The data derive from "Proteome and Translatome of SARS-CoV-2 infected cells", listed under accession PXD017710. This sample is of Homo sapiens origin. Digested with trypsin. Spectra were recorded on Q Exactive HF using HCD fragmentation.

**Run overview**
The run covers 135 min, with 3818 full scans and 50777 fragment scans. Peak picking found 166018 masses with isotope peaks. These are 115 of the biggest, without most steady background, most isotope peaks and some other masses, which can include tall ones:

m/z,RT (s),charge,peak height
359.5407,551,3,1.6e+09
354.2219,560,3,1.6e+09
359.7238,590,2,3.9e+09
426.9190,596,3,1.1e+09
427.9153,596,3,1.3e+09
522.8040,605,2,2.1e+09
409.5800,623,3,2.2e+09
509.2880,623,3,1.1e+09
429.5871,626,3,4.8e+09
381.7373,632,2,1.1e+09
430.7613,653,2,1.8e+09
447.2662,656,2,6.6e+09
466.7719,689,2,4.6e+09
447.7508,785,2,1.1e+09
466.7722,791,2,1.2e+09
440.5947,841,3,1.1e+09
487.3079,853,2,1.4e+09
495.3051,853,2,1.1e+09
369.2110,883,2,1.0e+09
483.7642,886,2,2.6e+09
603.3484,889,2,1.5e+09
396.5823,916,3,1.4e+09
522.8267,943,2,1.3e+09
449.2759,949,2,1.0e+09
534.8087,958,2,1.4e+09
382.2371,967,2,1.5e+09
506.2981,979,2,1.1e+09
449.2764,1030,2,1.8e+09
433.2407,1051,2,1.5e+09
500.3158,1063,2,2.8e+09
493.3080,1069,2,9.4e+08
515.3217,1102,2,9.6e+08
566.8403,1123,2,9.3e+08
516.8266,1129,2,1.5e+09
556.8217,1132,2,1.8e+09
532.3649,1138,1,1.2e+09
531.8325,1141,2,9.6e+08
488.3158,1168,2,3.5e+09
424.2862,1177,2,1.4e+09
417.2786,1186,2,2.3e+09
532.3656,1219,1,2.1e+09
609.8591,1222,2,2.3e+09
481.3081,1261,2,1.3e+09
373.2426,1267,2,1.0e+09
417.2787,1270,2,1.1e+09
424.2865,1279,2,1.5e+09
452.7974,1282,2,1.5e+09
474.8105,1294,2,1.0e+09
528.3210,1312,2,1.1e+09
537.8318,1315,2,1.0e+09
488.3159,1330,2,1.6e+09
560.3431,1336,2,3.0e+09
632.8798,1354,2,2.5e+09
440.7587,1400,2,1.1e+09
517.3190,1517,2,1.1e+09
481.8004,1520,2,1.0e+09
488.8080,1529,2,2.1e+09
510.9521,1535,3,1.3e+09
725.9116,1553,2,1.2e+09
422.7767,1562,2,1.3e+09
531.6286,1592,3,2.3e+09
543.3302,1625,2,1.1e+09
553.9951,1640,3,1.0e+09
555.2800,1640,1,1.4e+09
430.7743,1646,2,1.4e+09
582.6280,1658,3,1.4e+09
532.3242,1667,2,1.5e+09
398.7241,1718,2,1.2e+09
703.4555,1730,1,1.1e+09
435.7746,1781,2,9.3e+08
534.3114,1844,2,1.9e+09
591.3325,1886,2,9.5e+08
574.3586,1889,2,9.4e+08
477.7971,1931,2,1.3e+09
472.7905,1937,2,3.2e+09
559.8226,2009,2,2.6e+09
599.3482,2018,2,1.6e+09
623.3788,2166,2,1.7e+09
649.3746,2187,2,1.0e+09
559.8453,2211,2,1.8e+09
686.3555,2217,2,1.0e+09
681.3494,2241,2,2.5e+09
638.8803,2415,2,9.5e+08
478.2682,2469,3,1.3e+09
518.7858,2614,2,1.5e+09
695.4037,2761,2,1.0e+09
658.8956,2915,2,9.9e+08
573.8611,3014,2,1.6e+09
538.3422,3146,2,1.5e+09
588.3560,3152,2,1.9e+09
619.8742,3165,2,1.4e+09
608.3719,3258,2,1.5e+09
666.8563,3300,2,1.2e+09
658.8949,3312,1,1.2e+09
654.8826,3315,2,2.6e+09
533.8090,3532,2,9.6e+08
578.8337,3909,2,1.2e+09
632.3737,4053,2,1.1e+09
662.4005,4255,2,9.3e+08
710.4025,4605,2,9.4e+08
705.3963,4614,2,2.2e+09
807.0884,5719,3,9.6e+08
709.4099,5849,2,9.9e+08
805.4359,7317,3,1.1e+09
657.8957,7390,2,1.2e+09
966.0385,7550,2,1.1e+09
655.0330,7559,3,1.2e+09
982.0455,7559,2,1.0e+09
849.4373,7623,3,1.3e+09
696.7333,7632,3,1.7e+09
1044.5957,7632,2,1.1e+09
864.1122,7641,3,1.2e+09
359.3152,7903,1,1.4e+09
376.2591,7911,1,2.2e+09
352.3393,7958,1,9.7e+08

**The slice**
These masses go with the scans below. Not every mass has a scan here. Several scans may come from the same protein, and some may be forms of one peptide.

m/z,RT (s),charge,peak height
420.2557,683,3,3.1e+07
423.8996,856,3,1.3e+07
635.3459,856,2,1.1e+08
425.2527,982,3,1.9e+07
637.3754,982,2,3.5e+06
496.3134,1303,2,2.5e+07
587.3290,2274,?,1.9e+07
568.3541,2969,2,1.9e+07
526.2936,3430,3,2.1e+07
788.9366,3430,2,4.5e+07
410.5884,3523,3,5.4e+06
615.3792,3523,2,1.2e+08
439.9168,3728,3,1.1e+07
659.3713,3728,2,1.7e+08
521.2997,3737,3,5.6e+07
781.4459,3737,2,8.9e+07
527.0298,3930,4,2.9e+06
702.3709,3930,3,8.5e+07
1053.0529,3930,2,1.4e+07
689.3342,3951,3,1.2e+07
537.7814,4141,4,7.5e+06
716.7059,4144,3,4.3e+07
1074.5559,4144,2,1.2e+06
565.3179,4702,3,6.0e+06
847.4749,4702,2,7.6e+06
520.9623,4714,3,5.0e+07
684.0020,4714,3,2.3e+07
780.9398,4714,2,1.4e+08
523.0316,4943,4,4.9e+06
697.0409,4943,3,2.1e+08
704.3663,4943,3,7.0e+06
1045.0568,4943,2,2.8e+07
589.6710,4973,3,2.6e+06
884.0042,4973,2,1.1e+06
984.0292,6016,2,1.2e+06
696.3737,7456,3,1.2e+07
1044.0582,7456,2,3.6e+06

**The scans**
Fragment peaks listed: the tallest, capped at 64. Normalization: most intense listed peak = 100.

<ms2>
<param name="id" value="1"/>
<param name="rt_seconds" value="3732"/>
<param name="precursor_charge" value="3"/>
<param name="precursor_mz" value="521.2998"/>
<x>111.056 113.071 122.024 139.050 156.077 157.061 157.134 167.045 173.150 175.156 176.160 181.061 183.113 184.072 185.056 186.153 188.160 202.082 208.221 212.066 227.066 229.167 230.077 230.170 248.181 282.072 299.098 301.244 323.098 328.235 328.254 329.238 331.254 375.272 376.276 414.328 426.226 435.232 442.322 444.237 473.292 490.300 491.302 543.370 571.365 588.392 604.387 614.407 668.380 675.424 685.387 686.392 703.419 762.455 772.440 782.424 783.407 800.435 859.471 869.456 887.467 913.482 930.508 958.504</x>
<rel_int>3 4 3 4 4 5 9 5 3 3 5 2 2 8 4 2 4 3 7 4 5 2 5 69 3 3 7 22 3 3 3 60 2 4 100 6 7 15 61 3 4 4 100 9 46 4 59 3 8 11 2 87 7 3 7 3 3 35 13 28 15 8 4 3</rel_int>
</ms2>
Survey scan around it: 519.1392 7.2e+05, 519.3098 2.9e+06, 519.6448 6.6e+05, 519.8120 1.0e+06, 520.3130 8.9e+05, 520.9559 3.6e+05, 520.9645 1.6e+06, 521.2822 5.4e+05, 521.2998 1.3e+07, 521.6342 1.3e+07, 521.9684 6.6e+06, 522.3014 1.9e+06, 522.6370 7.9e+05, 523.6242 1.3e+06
Best hit: [+229.1629]-VLEDNSALDK[+229.1629] [99%]
From: Dipeptidyl peptidase 4 (DPP4, P27487)
Explained peaks: 376.276 y1+, 491.302 y2+, 604.387 y3+, 675.424 y4+, 762.455 y5+, 329.238 b1+, 442.322 b2+, 571.365 b3+, 686.392 b4+, 800.435 b5+, 887.467 b6+, 958.504 b7+, 473.292 y2-H2O+, 859.471 y6-NH3+, 668.380 b4-H2O+, 782.424 b5-H2O+, 783.407 b5-NH3+, 869.456 b6-H2O+, 301.244 a1+, 414.328 a2+, 543.370 a3+, 772.440 a5+, 930.508 a7+, 184.072 int. NS-H2O, 202.082 int. NS, 230.077 int. DN, 230.170 whole tag

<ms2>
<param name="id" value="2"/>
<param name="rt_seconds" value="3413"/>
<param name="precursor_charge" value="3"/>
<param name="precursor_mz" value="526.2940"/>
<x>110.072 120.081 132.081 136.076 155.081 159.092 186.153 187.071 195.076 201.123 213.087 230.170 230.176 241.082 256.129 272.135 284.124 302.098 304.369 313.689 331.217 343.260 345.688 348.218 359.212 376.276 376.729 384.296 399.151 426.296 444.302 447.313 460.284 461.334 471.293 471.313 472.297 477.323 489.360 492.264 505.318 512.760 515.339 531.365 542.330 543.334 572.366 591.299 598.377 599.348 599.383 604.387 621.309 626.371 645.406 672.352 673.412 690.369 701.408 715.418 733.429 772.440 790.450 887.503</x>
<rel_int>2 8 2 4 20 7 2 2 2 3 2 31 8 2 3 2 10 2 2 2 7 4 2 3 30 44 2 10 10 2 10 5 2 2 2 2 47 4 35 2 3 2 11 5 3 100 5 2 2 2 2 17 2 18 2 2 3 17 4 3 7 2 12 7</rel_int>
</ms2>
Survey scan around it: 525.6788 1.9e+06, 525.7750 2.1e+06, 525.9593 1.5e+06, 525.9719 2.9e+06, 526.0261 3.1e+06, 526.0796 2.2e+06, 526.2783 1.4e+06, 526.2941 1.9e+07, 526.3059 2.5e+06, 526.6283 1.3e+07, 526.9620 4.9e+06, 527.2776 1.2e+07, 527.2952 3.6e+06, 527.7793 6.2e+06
Best hit: [+229.1629]-ELAM[+15.9949]PGEDLK[+229.1629] [99%]
From: Elongation factor Tu, mitochondrial (TUFM, P49411)
Explained peaks: 376.276 y1+, 489.360 y2+, 604.387 y3+, 733.429 y4+, 790.450 y5+, 887.503 y6+, 359.212 b1+, 472.297 b2+, 543.334 b3+, 690.369 b4+, 715.418 y4-H2O+, 772.440 y5-H2O+, 626.371 b4-CH4SO+, 331.217 a1+, 444.302 a2+, 515.339 a3+, 155.081 int. PG, 187.071 int. GE, 284.124 int. PGE, 302.098 int. GED, 399.151 int. PGED, 230.170 whole tag

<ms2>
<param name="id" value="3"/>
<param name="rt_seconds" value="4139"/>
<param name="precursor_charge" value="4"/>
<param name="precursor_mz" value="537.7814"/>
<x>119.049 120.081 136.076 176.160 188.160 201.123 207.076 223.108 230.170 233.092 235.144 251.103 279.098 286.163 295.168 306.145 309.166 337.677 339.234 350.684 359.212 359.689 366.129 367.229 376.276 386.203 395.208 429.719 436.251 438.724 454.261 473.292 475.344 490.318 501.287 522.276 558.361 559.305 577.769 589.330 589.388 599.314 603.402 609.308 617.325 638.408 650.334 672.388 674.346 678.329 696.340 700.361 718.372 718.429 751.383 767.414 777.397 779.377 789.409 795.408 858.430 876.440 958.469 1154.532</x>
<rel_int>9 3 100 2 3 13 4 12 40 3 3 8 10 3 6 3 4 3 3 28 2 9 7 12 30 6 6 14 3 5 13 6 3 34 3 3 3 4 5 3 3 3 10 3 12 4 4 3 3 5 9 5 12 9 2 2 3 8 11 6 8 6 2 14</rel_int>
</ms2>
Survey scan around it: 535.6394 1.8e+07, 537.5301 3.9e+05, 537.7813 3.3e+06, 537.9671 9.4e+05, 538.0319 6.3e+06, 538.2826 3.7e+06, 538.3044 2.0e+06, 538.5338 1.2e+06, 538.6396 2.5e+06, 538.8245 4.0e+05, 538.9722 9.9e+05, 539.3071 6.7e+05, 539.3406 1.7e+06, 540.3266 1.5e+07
Best hit: [+229.1629]-HSYTASYDIYDLNK[+229.1629] [99%]
From: Dipeptidyl peptidase 4 (DPP4, P27487)
Explained peaks: 376.276 y1+, 490.318 y2+, 603.402 y3+, 718.429 y4+, 367.229 b1+, 454.261 b2+, 617.325 b3+, 309.166 b3++, 718.372 b4+, 359.689 b4++, 789.409 b5+, 395.208 b5++, 876.440 b6+, 438.724 b6++, 1154.532 b8+, 577.769 b8++, 473.292 y2-NH3+, 436.251 b2-H2O+, 599.314 b3-H2O+, 700.361 b4-H2O+, 350.684 b4-H2O++, 386.203 b5-H2O++, 858.430 b6-H2O+, 429.719 b6-H2O++, 339.234 a1+, 589.330 a3+, 223.108 int. SY-CO, 233.092 int. SY-H2O, 251.103 int. SY, 279.098 int. YD, 366.129 int. SYD, 136.076 imm. Y, 230.170 whole tag

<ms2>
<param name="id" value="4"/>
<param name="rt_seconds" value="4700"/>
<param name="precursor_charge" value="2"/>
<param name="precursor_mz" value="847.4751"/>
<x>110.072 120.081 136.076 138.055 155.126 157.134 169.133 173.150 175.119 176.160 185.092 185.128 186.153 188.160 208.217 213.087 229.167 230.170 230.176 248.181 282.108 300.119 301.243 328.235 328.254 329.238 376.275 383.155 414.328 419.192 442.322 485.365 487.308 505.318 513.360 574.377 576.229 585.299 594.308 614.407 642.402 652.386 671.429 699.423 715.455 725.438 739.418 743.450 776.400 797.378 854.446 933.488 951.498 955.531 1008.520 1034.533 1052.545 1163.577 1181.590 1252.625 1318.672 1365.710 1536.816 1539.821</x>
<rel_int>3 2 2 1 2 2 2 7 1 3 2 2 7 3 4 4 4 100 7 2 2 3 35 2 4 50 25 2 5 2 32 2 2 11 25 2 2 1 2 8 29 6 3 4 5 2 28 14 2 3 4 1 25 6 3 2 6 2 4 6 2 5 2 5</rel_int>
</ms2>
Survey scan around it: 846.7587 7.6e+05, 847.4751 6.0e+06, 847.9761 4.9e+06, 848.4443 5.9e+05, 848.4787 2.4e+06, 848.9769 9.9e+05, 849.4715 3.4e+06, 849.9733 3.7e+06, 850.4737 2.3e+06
Best hit: [+229.1629]-VLAETPDSFEK[+229.1629] [99%]
From: Nuclear pore complex protein Nup88 (NUP88, Q99567)
Explained peaks: 376.275 y1+, 505.318 y2+, 652.386 y3+, 739.418 y4+, 854.446 y5+, 951.498 y6+, 1052.545 y7+, 1181.590 y8+, 1252.625 y9+, 1365.710 y10+, 329.238 b1+, 442.322 b2+, 513.360 b3+, 642.402 b4+, 743.450 b5+, 955.531 b7+, 1318.672 b10+, 487.308 y2-H2O+, 933.488 y6-H2O+, 1034.533 y7-H2O+, 1163.577 y8-H2O+, 725.438 b5-H2O+, 301.243 a1+, 414.328 a2+, 485.365 a3+, 614.407 a4+, 715.455 a5+, 157.134 int. LA-CO, 185.092 int. PD-CO, 185.128 int. LA, 213.087 int. PD, 282.108 int. PDS-H2O, 300.119 int. PDS, 576.229 int. PDSFE, 120.081 imm. F, 230.170 whole tag

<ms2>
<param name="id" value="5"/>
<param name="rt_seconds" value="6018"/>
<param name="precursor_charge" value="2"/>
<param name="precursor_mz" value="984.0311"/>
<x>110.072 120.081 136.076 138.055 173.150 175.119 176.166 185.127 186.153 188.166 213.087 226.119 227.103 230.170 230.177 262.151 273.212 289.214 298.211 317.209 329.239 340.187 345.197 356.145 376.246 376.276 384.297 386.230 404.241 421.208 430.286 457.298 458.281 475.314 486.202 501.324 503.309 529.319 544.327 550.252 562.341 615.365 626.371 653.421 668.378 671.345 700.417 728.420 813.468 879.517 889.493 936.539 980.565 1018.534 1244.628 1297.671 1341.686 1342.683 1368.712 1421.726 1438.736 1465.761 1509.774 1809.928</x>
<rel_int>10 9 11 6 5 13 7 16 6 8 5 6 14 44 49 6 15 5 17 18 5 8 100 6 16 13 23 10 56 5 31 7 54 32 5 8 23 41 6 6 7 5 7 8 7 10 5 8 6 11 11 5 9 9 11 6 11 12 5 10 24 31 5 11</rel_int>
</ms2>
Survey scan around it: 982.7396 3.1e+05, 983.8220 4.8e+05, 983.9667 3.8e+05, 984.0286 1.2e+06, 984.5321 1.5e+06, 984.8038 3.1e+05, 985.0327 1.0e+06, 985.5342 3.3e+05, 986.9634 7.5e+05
Best hit: [+229.1629]-DIAPPPEEC[+57.0215]LQLLSR [99%]
From: Nuclear pore complex protein Nup88 (NUP88, Q99567)
Explained peaks: 175.119 y1+, 262.151 y2+, 889.493 y7+, 1018.534 y8+, 1244.628 y10+, 1341.686 y11+, 671.345 y11++, 1438.736 y12+, 1509.774 y13+, 345.197 b1+, 458.281 b2+, 529.319 b3+, 626.371 b4+, 430.286 a2+, 501.324 a3+, 356.145 int. PEE, 421.208 int. PPPE, 550.252 int. PPPEE, 230.170 whole tag, 1342.683 y11+ 13C

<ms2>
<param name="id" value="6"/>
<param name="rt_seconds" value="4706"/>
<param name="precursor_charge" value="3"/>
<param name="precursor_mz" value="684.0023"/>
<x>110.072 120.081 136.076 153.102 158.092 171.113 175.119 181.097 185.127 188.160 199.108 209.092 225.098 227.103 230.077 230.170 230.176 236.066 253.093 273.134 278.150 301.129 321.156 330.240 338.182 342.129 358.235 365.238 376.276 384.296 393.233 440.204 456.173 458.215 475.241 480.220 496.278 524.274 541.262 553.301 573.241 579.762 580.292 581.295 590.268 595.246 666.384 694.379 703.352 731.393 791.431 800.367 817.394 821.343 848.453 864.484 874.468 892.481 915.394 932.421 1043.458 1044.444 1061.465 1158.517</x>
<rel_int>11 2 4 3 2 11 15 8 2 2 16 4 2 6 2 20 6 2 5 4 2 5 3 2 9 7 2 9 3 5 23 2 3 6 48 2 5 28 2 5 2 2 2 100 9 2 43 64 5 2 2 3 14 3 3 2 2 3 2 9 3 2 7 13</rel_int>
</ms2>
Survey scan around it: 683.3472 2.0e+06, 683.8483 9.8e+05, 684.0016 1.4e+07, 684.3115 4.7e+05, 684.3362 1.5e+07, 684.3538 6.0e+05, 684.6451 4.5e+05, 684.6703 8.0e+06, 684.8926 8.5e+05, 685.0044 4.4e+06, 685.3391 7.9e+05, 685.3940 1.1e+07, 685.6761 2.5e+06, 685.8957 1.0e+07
Best hit: [+229.1629]-YMGLPTPEDNLDHYR [99%]
From: Dipeptidyl peptidase 4 (DPP4, P27487)
Explained peaks: 175.119 y1+, 338.182 y2+, 475.241 y3+, 590.268 y4+, 703.352 y5+, 817.394 y6+, 932.421 y7+, 1061.465 y8+, 1158.517 y9+, 579.762 y9++, 393.233 b1+, 524.274 b2+, 581.295 b3+, 694.379 b4+, 791.431 b5+, 892.481 b6+, 158.092 y1-NH3+, 321.156 y2-NH3+, 458.215 y3-NH3+, 573.241 y4-NH3+, 800.367 y6-NH3+, 915.394 y7-NH3+, 1043.458 y8-H2O+, 1044.444 y8-NH3+, 874.468 b6-H2O+, 365.238 a1+, 496.278 a2+, 553.301 a3+, 666.384 a4+, 864.484 a6+, 171.113 int. GL, 181.097 int. PT-H2O, 199.108 int. PT, 209.092 int. PE-H2O, 225.098 int. DH-CO, 227.103 int. PE, 230.077 int. DN, 253.093 int. DH, 273.134 int. HY-CO, 301.129 int. HY, 342.129 int. PED, 456.173 int. PEDN, 480.220 int. NLDH, 110.072 imm. H, 136.076 imm. Y, 230.170 whole tag

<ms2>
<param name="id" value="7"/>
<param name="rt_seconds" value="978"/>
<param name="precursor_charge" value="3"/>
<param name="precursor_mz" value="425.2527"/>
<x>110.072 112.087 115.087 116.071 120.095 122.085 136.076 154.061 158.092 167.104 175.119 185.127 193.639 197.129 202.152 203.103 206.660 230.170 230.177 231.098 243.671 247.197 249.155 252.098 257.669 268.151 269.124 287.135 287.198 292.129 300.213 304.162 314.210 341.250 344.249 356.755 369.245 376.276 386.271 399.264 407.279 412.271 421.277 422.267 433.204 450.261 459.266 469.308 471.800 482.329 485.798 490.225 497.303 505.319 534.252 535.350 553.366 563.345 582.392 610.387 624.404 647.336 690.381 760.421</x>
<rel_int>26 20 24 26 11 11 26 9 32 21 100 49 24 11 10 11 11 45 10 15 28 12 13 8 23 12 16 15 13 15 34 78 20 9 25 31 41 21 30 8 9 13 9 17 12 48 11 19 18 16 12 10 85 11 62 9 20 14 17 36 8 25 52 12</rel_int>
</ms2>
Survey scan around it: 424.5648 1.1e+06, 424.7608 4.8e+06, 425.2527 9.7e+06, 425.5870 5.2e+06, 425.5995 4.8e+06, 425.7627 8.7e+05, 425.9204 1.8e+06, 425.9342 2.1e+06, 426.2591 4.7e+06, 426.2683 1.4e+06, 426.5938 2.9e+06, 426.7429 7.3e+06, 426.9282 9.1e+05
Best hit: [+229.1629]-RQLITEER [99%]
From: Dipeptidyl peptidase 4 (DPP4, P27487)
Explained peaks: 175.119 y1+, 304.162 y2+, 433.204 y3+, 534.252 y4+, 647.336 y5+, 760.421 y6+, 386.271 b1+, 193.639 b1++, 257.669 b2++, 314.210 b3++, 421.277 b5++, 485.798 b6++, 158.092 y1-NH3+, 287.135 y2-NH3+, 497.303 b2-NH3+, 249.155 b2-NH3++, 610.387 b3-NH3+, 412.271 b5-H2O++, 203.103 int. TE-CO, 231.098 int. TE, 112.087 imm. R-NH3, 230.170 whole tag

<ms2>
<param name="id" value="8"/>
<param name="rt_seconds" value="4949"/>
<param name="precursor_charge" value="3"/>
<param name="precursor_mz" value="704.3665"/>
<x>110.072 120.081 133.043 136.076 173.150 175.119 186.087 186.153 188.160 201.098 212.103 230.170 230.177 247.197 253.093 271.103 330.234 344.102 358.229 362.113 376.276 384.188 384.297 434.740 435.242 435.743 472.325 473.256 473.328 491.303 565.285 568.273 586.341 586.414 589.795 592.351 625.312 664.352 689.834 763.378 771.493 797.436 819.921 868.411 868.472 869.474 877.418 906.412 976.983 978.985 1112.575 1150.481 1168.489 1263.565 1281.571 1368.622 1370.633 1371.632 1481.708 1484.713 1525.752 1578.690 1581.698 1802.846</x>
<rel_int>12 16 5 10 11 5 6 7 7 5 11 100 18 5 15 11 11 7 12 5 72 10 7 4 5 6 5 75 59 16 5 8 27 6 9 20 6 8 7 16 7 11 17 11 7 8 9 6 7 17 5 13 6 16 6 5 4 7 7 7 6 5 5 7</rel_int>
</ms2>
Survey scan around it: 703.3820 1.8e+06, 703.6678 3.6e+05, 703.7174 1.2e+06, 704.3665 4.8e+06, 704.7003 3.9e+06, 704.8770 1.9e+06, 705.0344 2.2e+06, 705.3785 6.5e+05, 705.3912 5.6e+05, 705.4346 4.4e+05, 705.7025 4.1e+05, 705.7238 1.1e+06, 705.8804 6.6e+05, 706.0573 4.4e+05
Best hit: [+229.1629]-QDLPNAMNAAEITDK[+229.1629] with a sodium ion in place of a proton (+21.982 Da); the site is not settled [90%]
From: ADP-ribosylation factor 1 (ARF1, P84077) (or a close relative)
Explained peaks: 376.276 y1+, 491.303 y2+, 592.351 y3+, 1112.575 y8+, 1525.752 y12+, 763.378 y12++, 819.921 y13++, 358.229 b1+, 473.256 b2+, 586.341 b3+, 797.436 b5+, 868.472 b6+, 330.234 a1+, 230.170 whole tag

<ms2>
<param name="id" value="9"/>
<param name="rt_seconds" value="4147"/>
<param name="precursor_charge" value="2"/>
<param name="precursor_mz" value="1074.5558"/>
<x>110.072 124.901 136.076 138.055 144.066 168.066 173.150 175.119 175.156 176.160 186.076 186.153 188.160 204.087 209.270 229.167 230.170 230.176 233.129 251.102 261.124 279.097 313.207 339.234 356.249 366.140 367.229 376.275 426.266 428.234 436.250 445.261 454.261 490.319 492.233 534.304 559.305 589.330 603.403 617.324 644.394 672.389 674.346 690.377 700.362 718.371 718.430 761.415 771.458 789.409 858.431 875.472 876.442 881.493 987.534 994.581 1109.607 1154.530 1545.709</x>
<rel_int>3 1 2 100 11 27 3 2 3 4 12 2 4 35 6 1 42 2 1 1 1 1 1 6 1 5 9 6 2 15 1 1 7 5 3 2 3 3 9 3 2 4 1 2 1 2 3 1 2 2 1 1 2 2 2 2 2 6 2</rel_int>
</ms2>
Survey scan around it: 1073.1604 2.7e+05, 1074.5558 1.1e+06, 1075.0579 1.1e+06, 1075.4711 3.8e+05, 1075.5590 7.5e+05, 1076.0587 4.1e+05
The same neutral mass as scan 3, at another charge and at about the same time. Recurring here: scan 3's b4+, b5+, b6+, b8+, y1+, y2+, y3+ and y4+.
Best hit: [+229.1629]-HSYTASYDIYDLNK[+229.1629] [99%]
From: Dipeptidyl peptidase 4 (DPP4, P27487)
Explained peaks: 376.275 y1+, 490.319 y2+, 603.403 y3+, 718.430 y4+, 881.493 y5+, 994.581 y6+, 1109.607 y7+, 367.229 b1+, 454.261 b2+, 617.324 b3+, 718.371 b4+, 789.409 b5+, 876.442 b6+, 1154.530 b8+, 1545.709 b11+, 436.250 b2-H2O+, 700.362 b4-H2O+, 858.431 b6-H2O+, 339.234 a1+, 426.266 a2+, 589.330 a3+, 690.377 a4+, 761.415 a5+, 110.072 imm. H, 136.076 imm. Y, 230.170 whole tag

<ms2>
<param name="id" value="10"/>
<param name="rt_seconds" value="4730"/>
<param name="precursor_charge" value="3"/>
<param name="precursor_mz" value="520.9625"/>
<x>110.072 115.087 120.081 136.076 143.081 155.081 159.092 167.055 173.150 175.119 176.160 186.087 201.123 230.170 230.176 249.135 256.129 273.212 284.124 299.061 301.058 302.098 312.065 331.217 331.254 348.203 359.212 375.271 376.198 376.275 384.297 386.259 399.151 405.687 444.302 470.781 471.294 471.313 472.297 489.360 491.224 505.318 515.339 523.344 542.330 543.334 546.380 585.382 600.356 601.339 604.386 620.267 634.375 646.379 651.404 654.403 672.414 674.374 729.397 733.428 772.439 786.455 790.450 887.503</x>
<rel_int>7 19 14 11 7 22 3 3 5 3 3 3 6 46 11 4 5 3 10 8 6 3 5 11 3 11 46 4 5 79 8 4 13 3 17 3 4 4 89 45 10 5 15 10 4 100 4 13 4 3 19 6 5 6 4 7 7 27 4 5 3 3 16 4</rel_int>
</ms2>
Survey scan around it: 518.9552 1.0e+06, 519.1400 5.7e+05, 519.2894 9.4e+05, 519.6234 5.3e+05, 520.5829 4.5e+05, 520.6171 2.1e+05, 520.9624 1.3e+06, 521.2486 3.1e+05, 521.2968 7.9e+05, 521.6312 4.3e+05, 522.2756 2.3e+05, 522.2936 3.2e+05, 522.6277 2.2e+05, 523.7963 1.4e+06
Compared with scan 2, this peptide measures about 15.99 Da lighter. The peaks in common include scan 2's b2+, b3+, y1+, y2+, y3+, y4+, y5+ and y6+. Moved by the same mass: that scan's b4+ to 674.374.
Best hit: [+229.1629]-ELAMPGEDLK[+229.1629] [99%]
From: Elongation factor Tu, mitochondrial (TUFM, P49411)
Explained peaks: 376.275 y1+, 489.360 y2+, 604.386 y3+, 733.428 y4+, 790.450 y5+, 887.503 y6+, 359.212 b1+, 472.297 b2+, 543.334 b3+, 674.374 b4+, 772.439 y5-H2O+, 331.217 a1+, 444.302 a2+, 515.339 a3+, 646.379 a4+, 155.081 int. PG, 284.124 int. PGE, 302.098 int. GED, 399.151 int. PGED, 230.170 whole tag

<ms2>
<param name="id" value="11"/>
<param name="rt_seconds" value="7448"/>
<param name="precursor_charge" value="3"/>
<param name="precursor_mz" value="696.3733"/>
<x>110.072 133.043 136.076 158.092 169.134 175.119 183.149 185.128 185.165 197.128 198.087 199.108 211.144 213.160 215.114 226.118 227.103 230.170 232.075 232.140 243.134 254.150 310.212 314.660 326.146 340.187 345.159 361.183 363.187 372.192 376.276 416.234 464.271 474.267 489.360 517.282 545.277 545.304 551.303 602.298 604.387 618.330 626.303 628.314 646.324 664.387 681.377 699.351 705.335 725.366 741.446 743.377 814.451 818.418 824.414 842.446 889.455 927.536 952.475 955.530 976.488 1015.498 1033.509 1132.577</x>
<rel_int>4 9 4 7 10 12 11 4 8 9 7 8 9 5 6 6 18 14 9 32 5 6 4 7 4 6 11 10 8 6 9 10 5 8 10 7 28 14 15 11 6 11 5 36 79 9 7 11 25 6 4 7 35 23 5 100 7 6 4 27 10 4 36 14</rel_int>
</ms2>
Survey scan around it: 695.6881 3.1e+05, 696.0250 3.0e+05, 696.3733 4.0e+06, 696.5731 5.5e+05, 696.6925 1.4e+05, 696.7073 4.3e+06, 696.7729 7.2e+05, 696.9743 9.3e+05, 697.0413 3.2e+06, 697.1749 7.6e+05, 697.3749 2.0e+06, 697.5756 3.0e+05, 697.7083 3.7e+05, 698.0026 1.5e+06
Best hit: [+229.1629]-GEETPVIVGSALC[+57.0215]ALEGR [99%]
From: Elongation factor Tu, mitochondrial (TUFM, P49411)
Explained peaks: 175.119 y1+, 232.140 y2+, 361.183 y3+, 474.267 y4+, 545.304 y5+, 705.335 y6+, 818.418 y7+, 889.455 y8+, 976.488 y9+, 1033.509 y10+, 1132.577 y11+, 416.234 b2+, 545.277 b3+, 646.324 b4+, 743.377 b5+, 842.446 b6+, 955.530 b7+, 158.092 y1-NH3+, 215.114 y2-NH3+, 1015.498 y10-H2O+, 628.314 b4-H2O+, 725.366 b5-H2O+, 517.282 a3+, 618.330 a4+, 814.451 a6+, 927.536 a7+, 169.134 int. PV-CO, 185.128 int. AL, 185.165 int. VI-CO, 197.128 int. PV, 199.108 int. TP, 213.160 int. VI, 232.075 int. C[+57.0215]A, 243.134 int. LE, 310.212 int. PVI, 345.159 int. ALC[+57.0215], 133.043 imm. C(cam), 230.170 whole tag

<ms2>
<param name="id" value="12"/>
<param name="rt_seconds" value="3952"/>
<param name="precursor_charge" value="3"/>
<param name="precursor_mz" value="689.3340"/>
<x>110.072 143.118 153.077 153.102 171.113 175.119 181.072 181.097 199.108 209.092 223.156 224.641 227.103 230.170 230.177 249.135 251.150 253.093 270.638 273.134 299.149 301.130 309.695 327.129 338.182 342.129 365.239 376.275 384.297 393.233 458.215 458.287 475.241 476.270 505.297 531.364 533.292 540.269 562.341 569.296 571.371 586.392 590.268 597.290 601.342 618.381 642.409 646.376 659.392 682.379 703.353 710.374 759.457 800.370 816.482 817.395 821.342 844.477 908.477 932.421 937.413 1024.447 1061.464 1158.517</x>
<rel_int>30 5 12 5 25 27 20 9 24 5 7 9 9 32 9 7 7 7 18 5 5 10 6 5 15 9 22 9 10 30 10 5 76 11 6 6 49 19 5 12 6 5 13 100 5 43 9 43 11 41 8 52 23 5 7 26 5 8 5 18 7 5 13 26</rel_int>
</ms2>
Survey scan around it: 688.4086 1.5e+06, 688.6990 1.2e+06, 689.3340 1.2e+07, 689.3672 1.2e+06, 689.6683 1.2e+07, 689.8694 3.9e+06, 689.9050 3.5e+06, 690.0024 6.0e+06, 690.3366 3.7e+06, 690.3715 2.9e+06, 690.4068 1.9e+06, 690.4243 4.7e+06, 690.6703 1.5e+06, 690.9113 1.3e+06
Compared with scan 6, the neutral mass is about 16.00 Da heavier. The peaks in common include scan 6's y2+, y3+, y4+, y5+, y6+, y7+, y8+ and y9+. Shifted by that mass: that scan's b2+ to 540.269, b3+ to 597.290, b4+ to 710.374, b6+ to 908.477.
Best hit: [+229.1629]-YM[+15.9949]GLPTPEDNLDHYR [99%]
From: Dipeptidyl peptidase 4 (DPP4, P27487)
Explained peaks: 175.119 y1+, 338.182 y2+, 475.241 y3+, 590.268 y4+, 703.353 y5+, 817.395 y6+, 932.421 y7+, 1061.464 y8+, 1158.517 y9+, 393.233 b1+, 540.269 b2+, 597.290 b3+, 710.374 b4+, 908.477 b6+, 458.215 y3-NH3+, 800.370 y6-NH3+, 476.270 b2-CH4SO+, 533.292 b3-CH4SO+, 646.376 b4-CH4SO+, 844.477 b6-CH4SO+, 365.239 a1+, 569.296 a3+, 682.379 a4+, 143.118 int. GL-CO, 171.113 int. GL, 181.097 int. PT-H2O, 199.108 int. PT, 209.092 int. PE-H2O, 227.103 int. PE, 253.093 int. DH, 273.134 int. HY-CO, 301.130 int. HY, 342.129 int. PED, 110.072 imm. H, 230.170 whole tag

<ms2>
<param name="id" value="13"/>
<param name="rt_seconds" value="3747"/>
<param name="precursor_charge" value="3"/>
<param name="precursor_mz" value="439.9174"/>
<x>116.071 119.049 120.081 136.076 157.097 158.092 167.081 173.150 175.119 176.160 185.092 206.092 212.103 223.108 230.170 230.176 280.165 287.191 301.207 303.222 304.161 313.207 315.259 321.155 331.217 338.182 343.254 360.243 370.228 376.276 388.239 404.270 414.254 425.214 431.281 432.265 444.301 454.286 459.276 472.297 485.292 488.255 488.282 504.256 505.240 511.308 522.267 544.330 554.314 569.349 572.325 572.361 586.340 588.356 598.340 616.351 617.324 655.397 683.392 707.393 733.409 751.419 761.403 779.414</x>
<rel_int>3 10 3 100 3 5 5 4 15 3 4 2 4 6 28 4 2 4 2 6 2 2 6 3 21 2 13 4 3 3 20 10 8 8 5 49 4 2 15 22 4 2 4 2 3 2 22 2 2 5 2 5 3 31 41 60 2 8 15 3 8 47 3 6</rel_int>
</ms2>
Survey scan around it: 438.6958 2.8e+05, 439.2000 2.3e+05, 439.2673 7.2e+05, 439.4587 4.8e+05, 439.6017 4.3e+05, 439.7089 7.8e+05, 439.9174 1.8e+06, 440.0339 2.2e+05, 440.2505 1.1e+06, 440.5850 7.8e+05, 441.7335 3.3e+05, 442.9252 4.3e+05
Best hit: [+229.1629]-IEPNLPSYR [99%]
From: Dipeptidyl peptidase 4 (DPP4, P27487)
Explained peaks: 175.119 y1+, 338.182 y2+, 425.214 y3+, 522.267 y4+, 343.254 b1+, 472.297 b2+, 569.349 b3+, 683.392 b4+, 158.092 y1-NH3+, 321.155 y2-NH3+, 504.256 y4-H2O+, 505.240 y4-NH3+, 454.286 b2-H2O+, 315.259 a1+, 444.301 a2+, 655.397 a4+, 136.076 imm. Y, 230.170 whole tag

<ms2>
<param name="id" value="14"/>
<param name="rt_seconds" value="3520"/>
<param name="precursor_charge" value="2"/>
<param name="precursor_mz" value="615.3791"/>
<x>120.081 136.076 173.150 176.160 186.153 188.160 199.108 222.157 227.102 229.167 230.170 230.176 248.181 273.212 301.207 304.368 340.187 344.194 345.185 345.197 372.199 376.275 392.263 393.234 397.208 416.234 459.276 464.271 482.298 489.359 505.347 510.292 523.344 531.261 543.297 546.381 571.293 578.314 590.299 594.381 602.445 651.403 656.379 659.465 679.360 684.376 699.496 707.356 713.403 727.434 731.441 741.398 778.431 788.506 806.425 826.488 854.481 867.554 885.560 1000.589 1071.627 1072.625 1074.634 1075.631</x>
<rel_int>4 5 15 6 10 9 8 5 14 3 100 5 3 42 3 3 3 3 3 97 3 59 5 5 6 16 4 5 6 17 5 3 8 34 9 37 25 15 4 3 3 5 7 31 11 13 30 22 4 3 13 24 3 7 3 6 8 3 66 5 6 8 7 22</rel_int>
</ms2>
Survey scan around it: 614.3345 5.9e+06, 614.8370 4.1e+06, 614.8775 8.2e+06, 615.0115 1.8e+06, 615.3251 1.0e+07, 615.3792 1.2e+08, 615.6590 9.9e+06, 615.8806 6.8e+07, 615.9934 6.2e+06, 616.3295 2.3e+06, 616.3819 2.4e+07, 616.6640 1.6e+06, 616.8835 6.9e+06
Best hit: [+229.1629]-DPELGLK[+229.1629] [99%]
From: Elongation factor Tu, mitochondrial (TUFM, P49411)
Explained peaks: 376.275 y1+, 489.359 y2+, 546.381 y3+, 659.465 y4+, 788.506 y5+, 885.560 y6+, 345.197 b1+, 571.293 b3+, 684.376 b4+, 741.398 b5+, 854.481 b6+, 867.554 y6-H2O+, 543.297 a3+, 656.379 a4+, 713.403 a5+, 826.488 a6+, 199.108 int. PE-CO, 227.102 int. PE, 340.187 int. PEL, 397.208 int. PELG, 510.292 int. PELGL, 230.170 whole tag

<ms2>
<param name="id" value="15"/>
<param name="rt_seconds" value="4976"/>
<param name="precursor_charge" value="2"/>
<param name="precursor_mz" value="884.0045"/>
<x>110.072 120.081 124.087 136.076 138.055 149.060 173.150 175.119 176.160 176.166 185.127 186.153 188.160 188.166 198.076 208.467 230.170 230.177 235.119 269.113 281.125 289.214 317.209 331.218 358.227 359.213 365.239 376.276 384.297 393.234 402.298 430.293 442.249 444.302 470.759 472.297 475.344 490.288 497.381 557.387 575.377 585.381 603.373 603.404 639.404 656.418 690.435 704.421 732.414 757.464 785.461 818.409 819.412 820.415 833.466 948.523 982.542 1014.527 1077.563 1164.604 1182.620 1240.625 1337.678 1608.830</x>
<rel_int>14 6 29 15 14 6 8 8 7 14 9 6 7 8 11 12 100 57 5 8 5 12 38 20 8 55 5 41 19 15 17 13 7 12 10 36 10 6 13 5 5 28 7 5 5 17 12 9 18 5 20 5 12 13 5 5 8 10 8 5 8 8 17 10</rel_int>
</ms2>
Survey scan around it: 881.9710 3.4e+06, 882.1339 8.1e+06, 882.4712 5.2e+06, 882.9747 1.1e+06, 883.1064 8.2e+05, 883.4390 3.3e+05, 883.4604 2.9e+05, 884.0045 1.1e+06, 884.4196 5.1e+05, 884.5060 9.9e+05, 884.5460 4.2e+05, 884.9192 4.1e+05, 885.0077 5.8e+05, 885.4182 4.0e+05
Best hit: [+229.1629]-EIIAEYESQVK[+229.1629] [99%]
From: SLIT-ROBO Rho GTPase-activating protein 1 (SRGAP1, Q7Z6B7)
Explained peaks: 376.276 y1+, 475.344 y2+, 603.404 y3+, 690.435 y4+, 982.542 y6+, 1182.620 y8+, 359.213 b1+, 472.297 b2+, 585.381 b3+, 656.418 b4+, 785.461 b5+, 948.523 b6+, 1077.563 b7+, 1164.604 b8+, 331.218 a1+, 444.302 a2+, 557.387 a3+, 757.464 a5+, 136.076 imm. Y, 230.170 whole tag

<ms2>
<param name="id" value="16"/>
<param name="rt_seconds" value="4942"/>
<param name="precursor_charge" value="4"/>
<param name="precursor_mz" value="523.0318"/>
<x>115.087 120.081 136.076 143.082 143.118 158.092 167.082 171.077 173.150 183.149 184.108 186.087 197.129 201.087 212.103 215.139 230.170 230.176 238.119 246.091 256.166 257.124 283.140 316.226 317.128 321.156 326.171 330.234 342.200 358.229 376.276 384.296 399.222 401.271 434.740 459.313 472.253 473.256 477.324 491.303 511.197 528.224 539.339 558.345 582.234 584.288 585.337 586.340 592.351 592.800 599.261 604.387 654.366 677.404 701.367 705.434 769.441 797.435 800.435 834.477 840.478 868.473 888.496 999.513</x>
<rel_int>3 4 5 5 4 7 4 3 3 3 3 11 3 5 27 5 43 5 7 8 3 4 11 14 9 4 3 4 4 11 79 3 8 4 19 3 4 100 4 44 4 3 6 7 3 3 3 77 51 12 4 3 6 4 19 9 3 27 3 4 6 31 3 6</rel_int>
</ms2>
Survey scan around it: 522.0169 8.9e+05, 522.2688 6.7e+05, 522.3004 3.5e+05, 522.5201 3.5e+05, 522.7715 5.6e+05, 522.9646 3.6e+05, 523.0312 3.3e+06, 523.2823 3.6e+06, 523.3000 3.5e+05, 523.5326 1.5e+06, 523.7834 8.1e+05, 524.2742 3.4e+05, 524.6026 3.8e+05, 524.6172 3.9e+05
Against scan 8, the neutral mass is about 21.98 Da lighter. Recurring here: that scan's b1+, b2+, b3+, b5+, b6+, y1+, y2+ and y3+.
Best hit: [+229.1629]-QDLPNAMNAAEITDK[+229.1629] [99%]
From: ADP-ribosylation factor 1 (ARF1, P84077) (or a close relative)
Explained peaks: 376.276 y1+, 491.303 y2+, 592.351 y3+, 705.434 y4+, 834.477 y5+, 358.229 b1+, 473.256 b2+, 586.340 b3+, 797.435 b5+, 868.473 b6+, 999.513 b7+, 888.496 y6-NH3+, 330.234 a1+, 558.345 a3+, 769.441 a5+, 840.478 a6+, 115.087 int. AA-CO, 143.082 int. AA, 158.092 int. NA-CO, 184.108 int. PN-CO, 186.087 int. NA, 197.129 int. IT-H2O, 201.087 int. AE, 212.103 int. PN, 215.139 int. IT, 246.091 int. MN, 257.124 int. NAA, 283.140 int. PNA, 317.128 int. NAM, 326.171 int. DLP, 528.224 int. PNAMN, 599.261 int. PNAMNA, 230.170 whole tag

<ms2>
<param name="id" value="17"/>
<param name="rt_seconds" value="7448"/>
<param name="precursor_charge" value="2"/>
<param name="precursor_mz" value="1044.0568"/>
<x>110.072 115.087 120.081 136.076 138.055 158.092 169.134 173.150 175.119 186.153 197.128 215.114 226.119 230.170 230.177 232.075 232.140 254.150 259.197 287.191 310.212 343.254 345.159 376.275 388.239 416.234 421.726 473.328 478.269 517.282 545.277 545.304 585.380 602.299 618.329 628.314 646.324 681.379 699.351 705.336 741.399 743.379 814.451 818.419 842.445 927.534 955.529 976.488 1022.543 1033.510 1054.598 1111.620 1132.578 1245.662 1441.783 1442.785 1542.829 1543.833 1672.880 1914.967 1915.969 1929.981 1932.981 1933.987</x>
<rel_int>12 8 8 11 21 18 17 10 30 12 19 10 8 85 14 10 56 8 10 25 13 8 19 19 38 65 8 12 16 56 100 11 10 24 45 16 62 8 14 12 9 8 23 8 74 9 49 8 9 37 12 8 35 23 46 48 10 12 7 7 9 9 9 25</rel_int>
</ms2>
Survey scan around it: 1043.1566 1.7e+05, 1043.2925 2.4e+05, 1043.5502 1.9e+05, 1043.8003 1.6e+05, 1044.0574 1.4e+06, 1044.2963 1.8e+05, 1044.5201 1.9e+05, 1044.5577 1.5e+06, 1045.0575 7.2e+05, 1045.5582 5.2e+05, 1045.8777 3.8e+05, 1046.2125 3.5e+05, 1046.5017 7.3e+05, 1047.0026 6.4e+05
The same neutral mass as scan 11, in a different charge state and at about the same time. The peaks in common include that scan's y1+, y2+, y5+, y6+, y7+, y9+, y10+ and y11+.
Best hit: [+229.1629]-GEETPVIVGSALC[+57.0215]ALEGR [99%]
From: Elongation factor Tu, mitochondrial (TUFM, P49411)
Explained peaks: 175.119 y1+, 232.140 y2+, 545.304 y5+, 705.336 y6+, 818.419 y7+, 976.488 y9+, 1033.510 y10+, 1132.578 y11+, 1245.662 y12+, 1441.783 y14+, 287.191 b1+, 416.234 b2+, 545.277 b3+, 646.324 b4+, 743.379 b5+, 842.445 b6+, 955.529 b7+, 1054.598 b8+, 1111.620 b9+, 158.092 y1-NH3+, 215.114 y2-NH3+, 628.314 b4-H2O+, 259.197 a1+, 388.239 a2+, 517.282 a3+, 618.329 a4+, 814.451 a6+, 927.534 a7+, 169.134 int. PV-CO, 197.128 int. PV, 232.075 int. C[+57.0215]A, 310.212 int. PVI, 345.159 int. ALC[+57.0215], 230.170 whole tag, 1442.785 y14+ 13C

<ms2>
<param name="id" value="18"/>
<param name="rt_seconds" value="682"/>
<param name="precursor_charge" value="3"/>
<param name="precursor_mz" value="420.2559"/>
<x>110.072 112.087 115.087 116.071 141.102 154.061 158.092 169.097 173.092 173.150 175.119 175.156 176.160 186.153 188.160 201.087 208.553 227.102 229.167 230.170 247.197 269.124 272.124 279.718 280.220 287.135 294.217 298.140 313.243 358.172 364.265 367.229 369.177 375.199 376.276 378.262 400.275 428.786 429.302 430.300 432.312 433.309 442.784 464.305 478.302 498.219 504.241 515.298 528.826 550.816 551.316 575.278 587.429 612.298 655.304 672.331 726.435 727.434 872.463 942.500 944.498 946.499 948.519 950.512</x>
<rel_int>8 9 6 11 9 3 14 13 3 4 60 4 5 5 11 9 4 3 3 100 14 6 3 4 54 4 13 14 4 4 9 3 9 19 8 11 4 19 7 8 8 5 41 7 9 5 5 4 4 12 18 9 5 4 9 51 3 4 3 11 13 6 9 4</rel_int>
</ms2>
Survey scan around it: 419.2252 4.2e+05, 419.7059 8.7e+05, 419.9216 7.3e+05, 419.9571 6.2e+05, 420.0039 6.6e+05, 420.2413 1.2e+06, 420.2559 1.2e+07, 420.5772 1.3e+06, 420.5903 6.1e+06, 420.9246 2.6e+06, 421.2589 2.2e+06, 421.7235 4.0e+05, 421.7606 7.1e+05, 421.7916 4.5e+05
Best hit: [+229.1629]-K[+229.1629]PAEAER [99%]
From: Flotillin-1 (FLOT1, O75955)
Explained peaks: 175.119 y1+, 375.199 y3+, 504.241 y4+, 575.278 y5+, 672.331 y6+, 587.429 b1+, 294.217 b1++, 378.262 b3++, 442.784 b4++, 478.302 b5++, 158.092 y1-NH3+, 287.135 y2-NH3+, 358.172 y3-NH3+, 655.304 y6-NH3+, 272.124 int. AEA, 298.140 int. PAE, 369.177 int. PAEA, 498.219 int. PAEAE, 112.087 imm. R-NH3, 230.170 whole tag

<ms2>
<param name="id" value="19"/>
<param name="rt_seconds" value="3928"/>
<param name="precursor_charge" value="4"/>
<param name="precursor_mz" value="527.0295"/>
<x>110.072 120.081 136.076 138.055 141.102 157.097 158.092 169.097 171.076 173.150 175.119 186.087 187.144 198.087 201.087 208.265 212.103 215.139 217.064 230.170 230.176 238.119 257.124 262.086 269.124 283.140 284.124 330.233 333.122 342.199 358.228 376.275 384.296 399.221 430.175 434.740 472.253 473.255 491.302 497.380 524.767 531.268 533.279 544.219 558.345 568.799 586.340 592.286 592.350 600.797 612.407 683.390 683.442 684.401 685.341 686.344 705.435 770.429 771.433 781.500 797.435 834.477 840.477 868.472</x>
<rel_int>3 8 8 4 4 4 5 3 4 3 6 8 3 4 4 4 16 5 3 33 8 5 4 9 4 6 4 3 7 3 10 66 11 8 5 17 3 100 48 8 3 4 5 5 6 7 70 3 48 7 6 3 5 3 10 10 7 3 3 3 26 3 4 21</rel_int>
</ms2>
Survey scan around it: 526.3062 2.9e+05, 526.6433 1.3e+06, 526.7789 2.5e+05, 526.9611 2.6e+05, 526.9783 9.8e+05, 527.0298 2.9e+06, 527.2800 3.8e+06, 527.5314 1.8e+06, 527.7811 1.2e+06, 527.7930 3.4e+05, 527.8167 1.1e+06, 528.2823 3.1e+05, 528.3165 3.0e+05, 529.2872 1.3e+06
Compared with scan 16, the neutral mass is about 15.99 Da heavier. The peaks in common include scan 16's b3+, b5+, b6+, y1+, y2+, y3+, y4+ and y5+.
Best hit: [+229.1629]-QDLPNAM[+15.9949]NAAEITDK[+229.1629] [99%]
From: ADP-ribosylation factor 1 (ARF1, P84077) (or a close relative)
Explained peaks: 376.275 y1+, 491.302 y2+, 592.350 y3+, 705.435 y4+, 834.477 y5+, 358.228 b1+, 473.255 b2+, 586.340 b3+, 683.390 b4+, 797.435 b5+, 868.472 b6+, 330.233 a1+, 558.345 a3+, 840.477 a6+, 158.092 int. NA-CO, 186.087 int. NA, 187.144 int. IT-CO, 201.087 int. AE, 212.103 int. PN, 215.139 int. IT, 257.124 int. NAA, 262.086 int. M[+15.9949]N, 283.140 int. PNA, 333.122 int. NAM[+15.9949], 430.175 int. PNAM[+15.9949], 544.219 int. PNAM[+15.9949]N, 230.170 whole tag

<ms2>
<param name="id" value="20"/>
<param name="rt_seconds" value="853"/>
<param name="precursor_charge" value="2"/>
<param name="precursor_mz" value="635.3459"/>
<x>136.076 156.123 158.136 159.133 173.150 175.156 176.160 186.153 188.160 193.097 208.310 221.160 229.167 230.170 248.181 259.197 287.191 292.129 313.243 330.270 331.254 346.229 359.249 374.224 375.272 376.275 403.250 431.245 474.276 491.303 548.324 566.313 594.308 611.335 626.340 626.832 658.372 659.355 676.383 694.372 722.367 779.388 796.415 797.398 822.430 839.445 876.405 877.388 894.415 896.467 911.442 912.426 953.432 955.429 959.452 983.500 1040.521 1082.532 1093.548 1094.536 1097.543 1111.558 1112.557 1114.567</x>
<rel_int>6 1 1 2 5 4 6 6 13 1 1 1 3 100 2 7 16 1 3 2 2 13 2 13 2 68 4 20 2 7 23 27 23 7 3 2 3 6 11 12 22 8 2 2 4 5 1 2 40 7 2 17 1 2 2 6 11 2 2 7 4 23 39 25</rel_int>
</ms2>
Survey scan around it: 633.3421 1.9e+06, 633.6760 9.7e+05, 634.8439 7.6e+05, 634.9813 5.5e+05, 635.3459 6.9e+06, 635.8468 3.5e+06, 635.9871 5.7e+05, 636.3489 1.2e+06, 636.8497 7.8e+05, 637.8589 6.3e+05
Best hit: [+229.1629]-GSGYQGDK[+229.1629] [99%]
From: Dipeptidyl peptidase 4 (DPP4, P27487)
Explained peaks: 376.275 y1+, 491.303 y2+, 548.324 y3+, 676.383 y4+, 839.445 y5+, 896.467 y6+, 983.500 y7+, 287.191 b1+, 374.224 b2+, 431.245 b3+, 594.308 b4+, 722.367 b5+, 779.388 b6+, 894.415 b7+, 359.249 y1-NH3+, 474.276 y2-NH3+, 658.372 y4-H2O+, 659.355 y4-NH3+, 876.405 b7-H2O+, 877.388 b7-NH3+, 259.197 a1+, 346.229 a2+, 403.250 a3+, 566.313 a4+, 694.372 a5+, 626.340 prec-H2O++, 626.832 prec-NH3++, 292.129 int. YQ, 136.076 imm. Y, 230.170 whole tag

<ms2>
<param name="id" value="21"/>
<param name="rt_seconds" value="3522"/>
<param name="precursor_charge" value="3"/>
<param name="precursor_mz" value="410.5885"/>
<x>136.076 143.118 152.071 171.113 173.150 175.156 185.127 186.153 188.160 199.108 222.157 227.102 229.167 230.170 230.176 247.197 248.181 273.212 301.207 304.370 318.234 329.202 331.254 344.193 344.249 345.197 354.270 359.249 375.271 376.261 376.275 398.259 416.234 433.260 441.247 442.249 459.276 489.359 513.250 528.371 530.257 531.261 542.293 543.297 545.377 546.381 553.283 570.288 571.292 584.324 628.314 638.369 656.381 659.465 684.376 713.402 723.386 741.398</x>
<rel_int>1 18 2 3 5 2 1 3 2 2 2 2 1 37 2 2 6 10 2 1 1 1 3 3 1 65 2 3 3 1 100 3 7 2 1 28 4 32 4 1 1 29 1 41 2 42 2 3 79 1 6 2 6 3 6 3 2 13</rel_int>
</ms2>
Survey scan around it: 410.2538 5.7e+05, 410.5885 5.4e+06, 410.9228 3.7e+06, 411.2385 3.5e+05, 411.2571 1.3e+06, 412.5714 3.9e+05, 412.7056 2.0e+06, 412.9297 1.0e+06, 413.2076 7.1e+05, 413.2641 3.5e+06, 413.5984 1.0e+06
Same neutral mass as scan 14, in a different charge state and at about the same time. Shared peaks include that scan's b1+, b3+, b4+, b5+, y1+, y2+, y3+ and y4+.
Best hit: [+229.1629]-DPELGLK[+229.1629] [99%]
From: Elongation factor Tu, mitochondrial (TUFM, P49411)
Explained peaks: 376.275 y1+, 489.359 y2+, 546.381 y3+, 659.465 y4+, 345.197 b1+, 442.249 b2+, 571.292 b3+, 684.376 b4+, 741.398 b5+, 359.249 y1-NH3+, 528.371 y3-H2O+, 553.283 b3-H2O+, 723.386 b5-H2O+, 543.297 a3+, 656.381 a4+, 713.402 a5+, 143.118 int. LG-CO, 171.113 int. LG, 199.108 int. PE-CO, 227.102 int. PE, 230.170 whole tag

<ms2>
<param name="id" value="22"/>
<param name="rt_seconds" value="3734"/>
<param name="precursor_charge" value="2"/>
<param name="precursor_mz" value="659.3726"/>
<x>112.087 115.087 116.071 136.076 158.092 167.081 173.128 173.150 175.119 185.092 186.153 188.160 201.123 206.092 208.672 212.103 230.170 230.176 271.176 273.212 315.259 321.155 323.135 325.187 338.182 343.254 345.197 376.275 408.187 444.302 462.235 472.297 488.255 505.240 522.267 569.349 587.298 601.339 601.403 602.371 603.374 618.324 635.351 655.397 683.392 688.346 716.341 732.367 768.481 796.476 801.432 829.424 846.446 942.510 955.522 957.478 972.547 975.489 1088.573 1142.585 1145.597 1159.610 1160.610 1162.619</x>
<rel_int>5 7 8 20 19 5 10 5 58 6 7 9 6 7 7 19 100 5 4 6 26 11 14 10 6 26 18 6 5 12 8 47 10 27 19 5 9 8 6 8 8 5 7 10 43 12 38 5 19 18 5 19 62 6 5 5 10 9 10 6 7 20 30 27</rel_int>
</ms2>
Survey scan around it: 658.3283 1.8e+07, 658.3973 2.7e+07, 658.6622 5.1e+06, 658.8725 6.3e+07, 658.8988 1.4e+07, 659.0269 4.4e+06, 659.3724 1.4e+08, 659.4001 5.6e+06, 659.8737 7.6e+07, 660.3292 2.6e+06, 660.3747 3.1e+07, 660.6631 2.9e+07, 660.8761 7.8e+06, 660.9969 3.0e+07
The same neutral mass as scan 13, in a different charge state and at about the same time. The peaks in common include scan 13's b1+, b2+, b3+, b4+, y1+, y2+ and y4+.
Best hit: [+229.1629]-IEPNLPSYR [99%]
From: Dipeptidyl peptidase 4 (DPP4, P27487)
Explained peaks: 175.119 y1+, 338.182 y2+, 522.267 y4+, 635.351 y5+, 846.446 y7+, 975.489 y8+, 343.254 b1+, 472.297 b2+, 569.349 b3+, 683.392 b4+, 796.476 b5+, 158.092 y1-NH3+, 321.155 y2-NH3+, 408.187 y3-NH3+, 505.240 y4-NH3+, 618.324 y5-NH3+, 732.367 y6-NH3+, 829.424 y7-NH3+, 957.478 y8-H2O+, 315.259 a1+, 444.302 a2+, 655.397 a4+, 768.481 a5+, 167.081 int. PS-H2O, 185.092 int. PS, 212.103 int. PN, 325.187 int. PNL, 112.087 imm. R-NH3, 136.076 imm. Y, 230.170 whole tag

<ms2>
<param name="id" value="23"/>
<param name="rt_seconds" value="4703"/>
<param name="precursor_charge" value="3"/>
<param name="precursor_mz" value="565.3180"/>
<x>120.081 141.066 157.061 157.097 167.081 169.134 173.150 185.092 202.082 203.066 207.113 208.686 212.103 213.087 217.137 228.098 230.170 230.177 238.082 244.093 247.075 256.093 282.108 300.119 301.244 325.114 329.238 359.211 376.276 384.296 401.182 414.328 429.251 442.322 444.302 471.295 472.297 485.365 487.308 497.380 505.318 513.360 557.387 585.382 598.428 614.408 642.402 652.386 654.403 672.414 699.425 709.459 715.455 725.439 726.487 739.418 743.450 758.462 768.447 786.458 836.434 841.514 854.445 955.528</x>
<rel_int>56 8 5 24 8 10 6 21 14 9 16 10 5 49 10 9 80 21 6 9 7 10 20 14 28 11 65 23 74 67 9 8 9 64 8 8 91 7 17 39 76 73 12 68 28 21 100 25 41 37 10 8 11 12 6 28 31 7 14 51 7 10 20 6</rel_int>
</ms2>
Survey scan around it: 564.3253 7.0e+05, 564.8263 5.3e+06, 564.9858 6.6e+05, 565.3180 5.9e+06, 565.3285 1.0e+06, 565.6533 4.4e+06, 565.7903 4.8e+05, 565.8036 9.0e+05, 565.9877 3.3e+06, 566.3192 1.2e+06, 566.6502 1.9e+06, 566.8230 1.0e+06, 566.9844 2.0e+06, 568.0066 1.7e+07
Same neutral mass as scan 4, at another charge and at about the same time. Recurring here: scan 4's b4+, b5+, b7+, y1+, y2+, y3+, y4+ and y5+.
Best hit: [+229.1629]-VLAETPDSFEK[+229.1629] [99%]
From: Nuclear pore complex protein Nup88 (NUP88, Q99567)
Explained peaks: 376.276 y1+, 505.318 y2+, 652.386 y3+, 739.418 y4+, 854.445 y5+, 329.238 b1+, 442.322 b2+, 513.360 b3+, 642.402 b4+, 743.450 b5+, 955.528 b7+, 487.308 y2-H2O+, 836.434 y5-H2O+, 725.439 b5-H2O+, 301.244 a1+, 414.328 a2+, 485.365 a3+, 614.408 a4+, 715.455 a5+, 185.092 int. PD-CO, 203.066 int. DS, 213.087 int. PD, 282.108 int. PDS-H2O, 300.119 int. PDS, 120.081 imm. F, 230.170 whole tag

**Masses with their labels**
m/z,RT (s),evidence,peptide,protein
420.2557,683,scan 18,[+229.1629]-K[+229.1629]PAEAER,FLOT1
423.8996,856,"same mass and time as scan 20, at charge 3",[+229.1629]-GSGYQGDK[+229.1629],DPP4
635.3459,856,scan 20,[+229.1629]-GSGYQGDK[+229.1629],DPP4
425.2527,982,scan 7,[+229.1629]-RQLITEER,DPP4
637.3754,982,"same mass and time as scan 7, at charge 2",[+229.1629]-RQLITEER,DPP4
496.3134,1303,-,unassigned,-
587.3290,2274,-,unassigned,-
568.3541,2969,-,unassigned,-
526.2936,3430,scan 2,[+229.1629]-ELAM[+15.9949]PGEDLK[+229.1629],TUFM
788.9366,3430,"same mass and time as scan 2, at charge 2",[+229.1629]-ELAM[+15.9949]PGEDLK[+229.1629],TUFM
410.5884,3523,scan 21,[+229.1629]-DPELGLK[+229.1629],TUFM
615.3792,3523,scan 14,[+229.1629]-DPELGLK[+229.1629],TUFM
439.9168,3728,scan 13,[+229.1629]-IEPNLPSYR,DPP4
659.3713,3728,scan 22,[+229.1629]-IEPNLPSYR,DPP4
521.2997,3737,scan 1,[+229.1629]-VLEDNSALDK[+229.1629],DPP4
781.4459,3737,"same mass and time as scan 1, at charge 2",[+229.1629]-VLEDNSALDK[+229.1629],DPP4
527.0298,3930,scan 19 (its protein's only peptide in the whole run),[+229.1629]-QDLPNAM[+15.9949]NAAEITDK[+229.1629],ARF1 (or a close relative) (rests on one peptide)
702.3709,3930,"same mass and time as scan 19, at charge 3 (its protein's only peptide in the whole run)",[+229.1629]-QDLPNAM[+15.9949]NAAEITDK[+229.1629],ARF1 (or a close relative) (rests on one peptide)
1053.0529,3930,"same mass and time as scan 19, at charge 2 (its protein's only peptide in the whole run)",[+229.1629]-QDLPNAM[+15.9949]NAAEITDK[+229.1629],ARF1 (or a close relative) (rests on one peptide)
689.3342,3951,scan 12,[+229.1629]-YM[+15.9949]GLPTPEDNLDHYR,DPP4
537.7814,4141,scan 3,[+229.1629]-HSYTASYDIYDLNK[+229.1629],DPP4
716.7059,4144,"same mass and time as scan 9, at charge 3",[+229.1629]-HSYTASYDIYDLNK[+229.1629],DPP4
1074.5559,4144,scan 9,[+229.1629]-HSYTASYDIYDLNK[+229.1629],DPP4
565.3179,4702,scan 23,[+229.1629]-VLAETPDSFEK[+229.1629],NUP88
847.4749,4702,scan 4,[+229.1629]-VLAETPDSFEK[+229.1629],NUP88
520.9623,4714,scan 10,[+229.1629]-ELAMPGEDLK[+229.1629],TUFM
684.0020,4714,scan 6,[+229.1629]-YMGLPTPEDNLDHYR,DPP4
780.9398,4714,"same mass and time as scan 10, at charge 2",[+229.1629]-ELAMPGEDLK[+229.1629],TUFM
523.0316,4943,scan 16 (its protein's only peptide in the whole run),[+229.1629]-QDLPNAMNAAEITDK[+229.1629],ARF1 (or a close relative) (rests on one peptide)
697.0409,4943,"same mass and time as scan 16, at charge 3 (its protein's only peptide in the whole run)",[+229.1629]-QDLPNAMNAAEITDK[+229.1629],ARF1 (or a close relative) (rests on one peptide)
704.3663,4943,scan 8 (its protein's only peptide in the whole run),[+229.1629]-QDLPNAMNAAEITDK[+229.1629] with a sodium ion in place of a proton (+21.982 Da); the site is not settled,ARF1 (or a close relative) (rests on one peptide)
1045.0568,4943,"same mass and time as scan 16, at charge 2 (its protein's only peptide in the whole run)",[+229.1629]-QDLPNAMNAAEITDK[+229.1629],ARF1 (or a close relative) (rests on one peptide)
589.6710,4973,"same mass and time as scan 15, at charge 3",[+229.1629]-EIIAEYESQVK[+229.1629],SRGAP1
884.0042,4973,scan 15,[+229.1629]-EIIAEYESQVK[+229.1629],SRGAP1
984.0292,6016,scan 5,[+229.1629]-DIAPPPEEC[+57.0215]LQLLSR,NUP88
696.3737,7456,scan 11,[+229.1629]-GEETPVIVGSALC[+57.0215]ALEGR,TUFM
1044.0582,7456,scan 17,[+229.1629]-GEETPVIVGSALC[+57.0215]ALEGR,TUFM

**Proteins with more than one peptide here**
- Scans 1, 3, 6, 7, 9, 12, 13, 20 and 22: 6 peptides of Dipeptidyl peptidase 4 (DPP4, P27487). These scans cover residues 126-147, 176-184, 493-502, 582-589 and 670-684 of its 766 residues.
- Scans 2, 10, 11, 14, 17 and 21: 3 peptides of Elongation factor Tu, mitochondrial (TUFM, P49411). These scans cover residues 213-237 and 399-408 of its 455 residues.
- Scans 4, 5 and 23: 2 peptides of Nuclear pore complex protein Nup88 (NUP88, Q99567). These scans cover residues 521-531 and 553-567 of its 741 residues.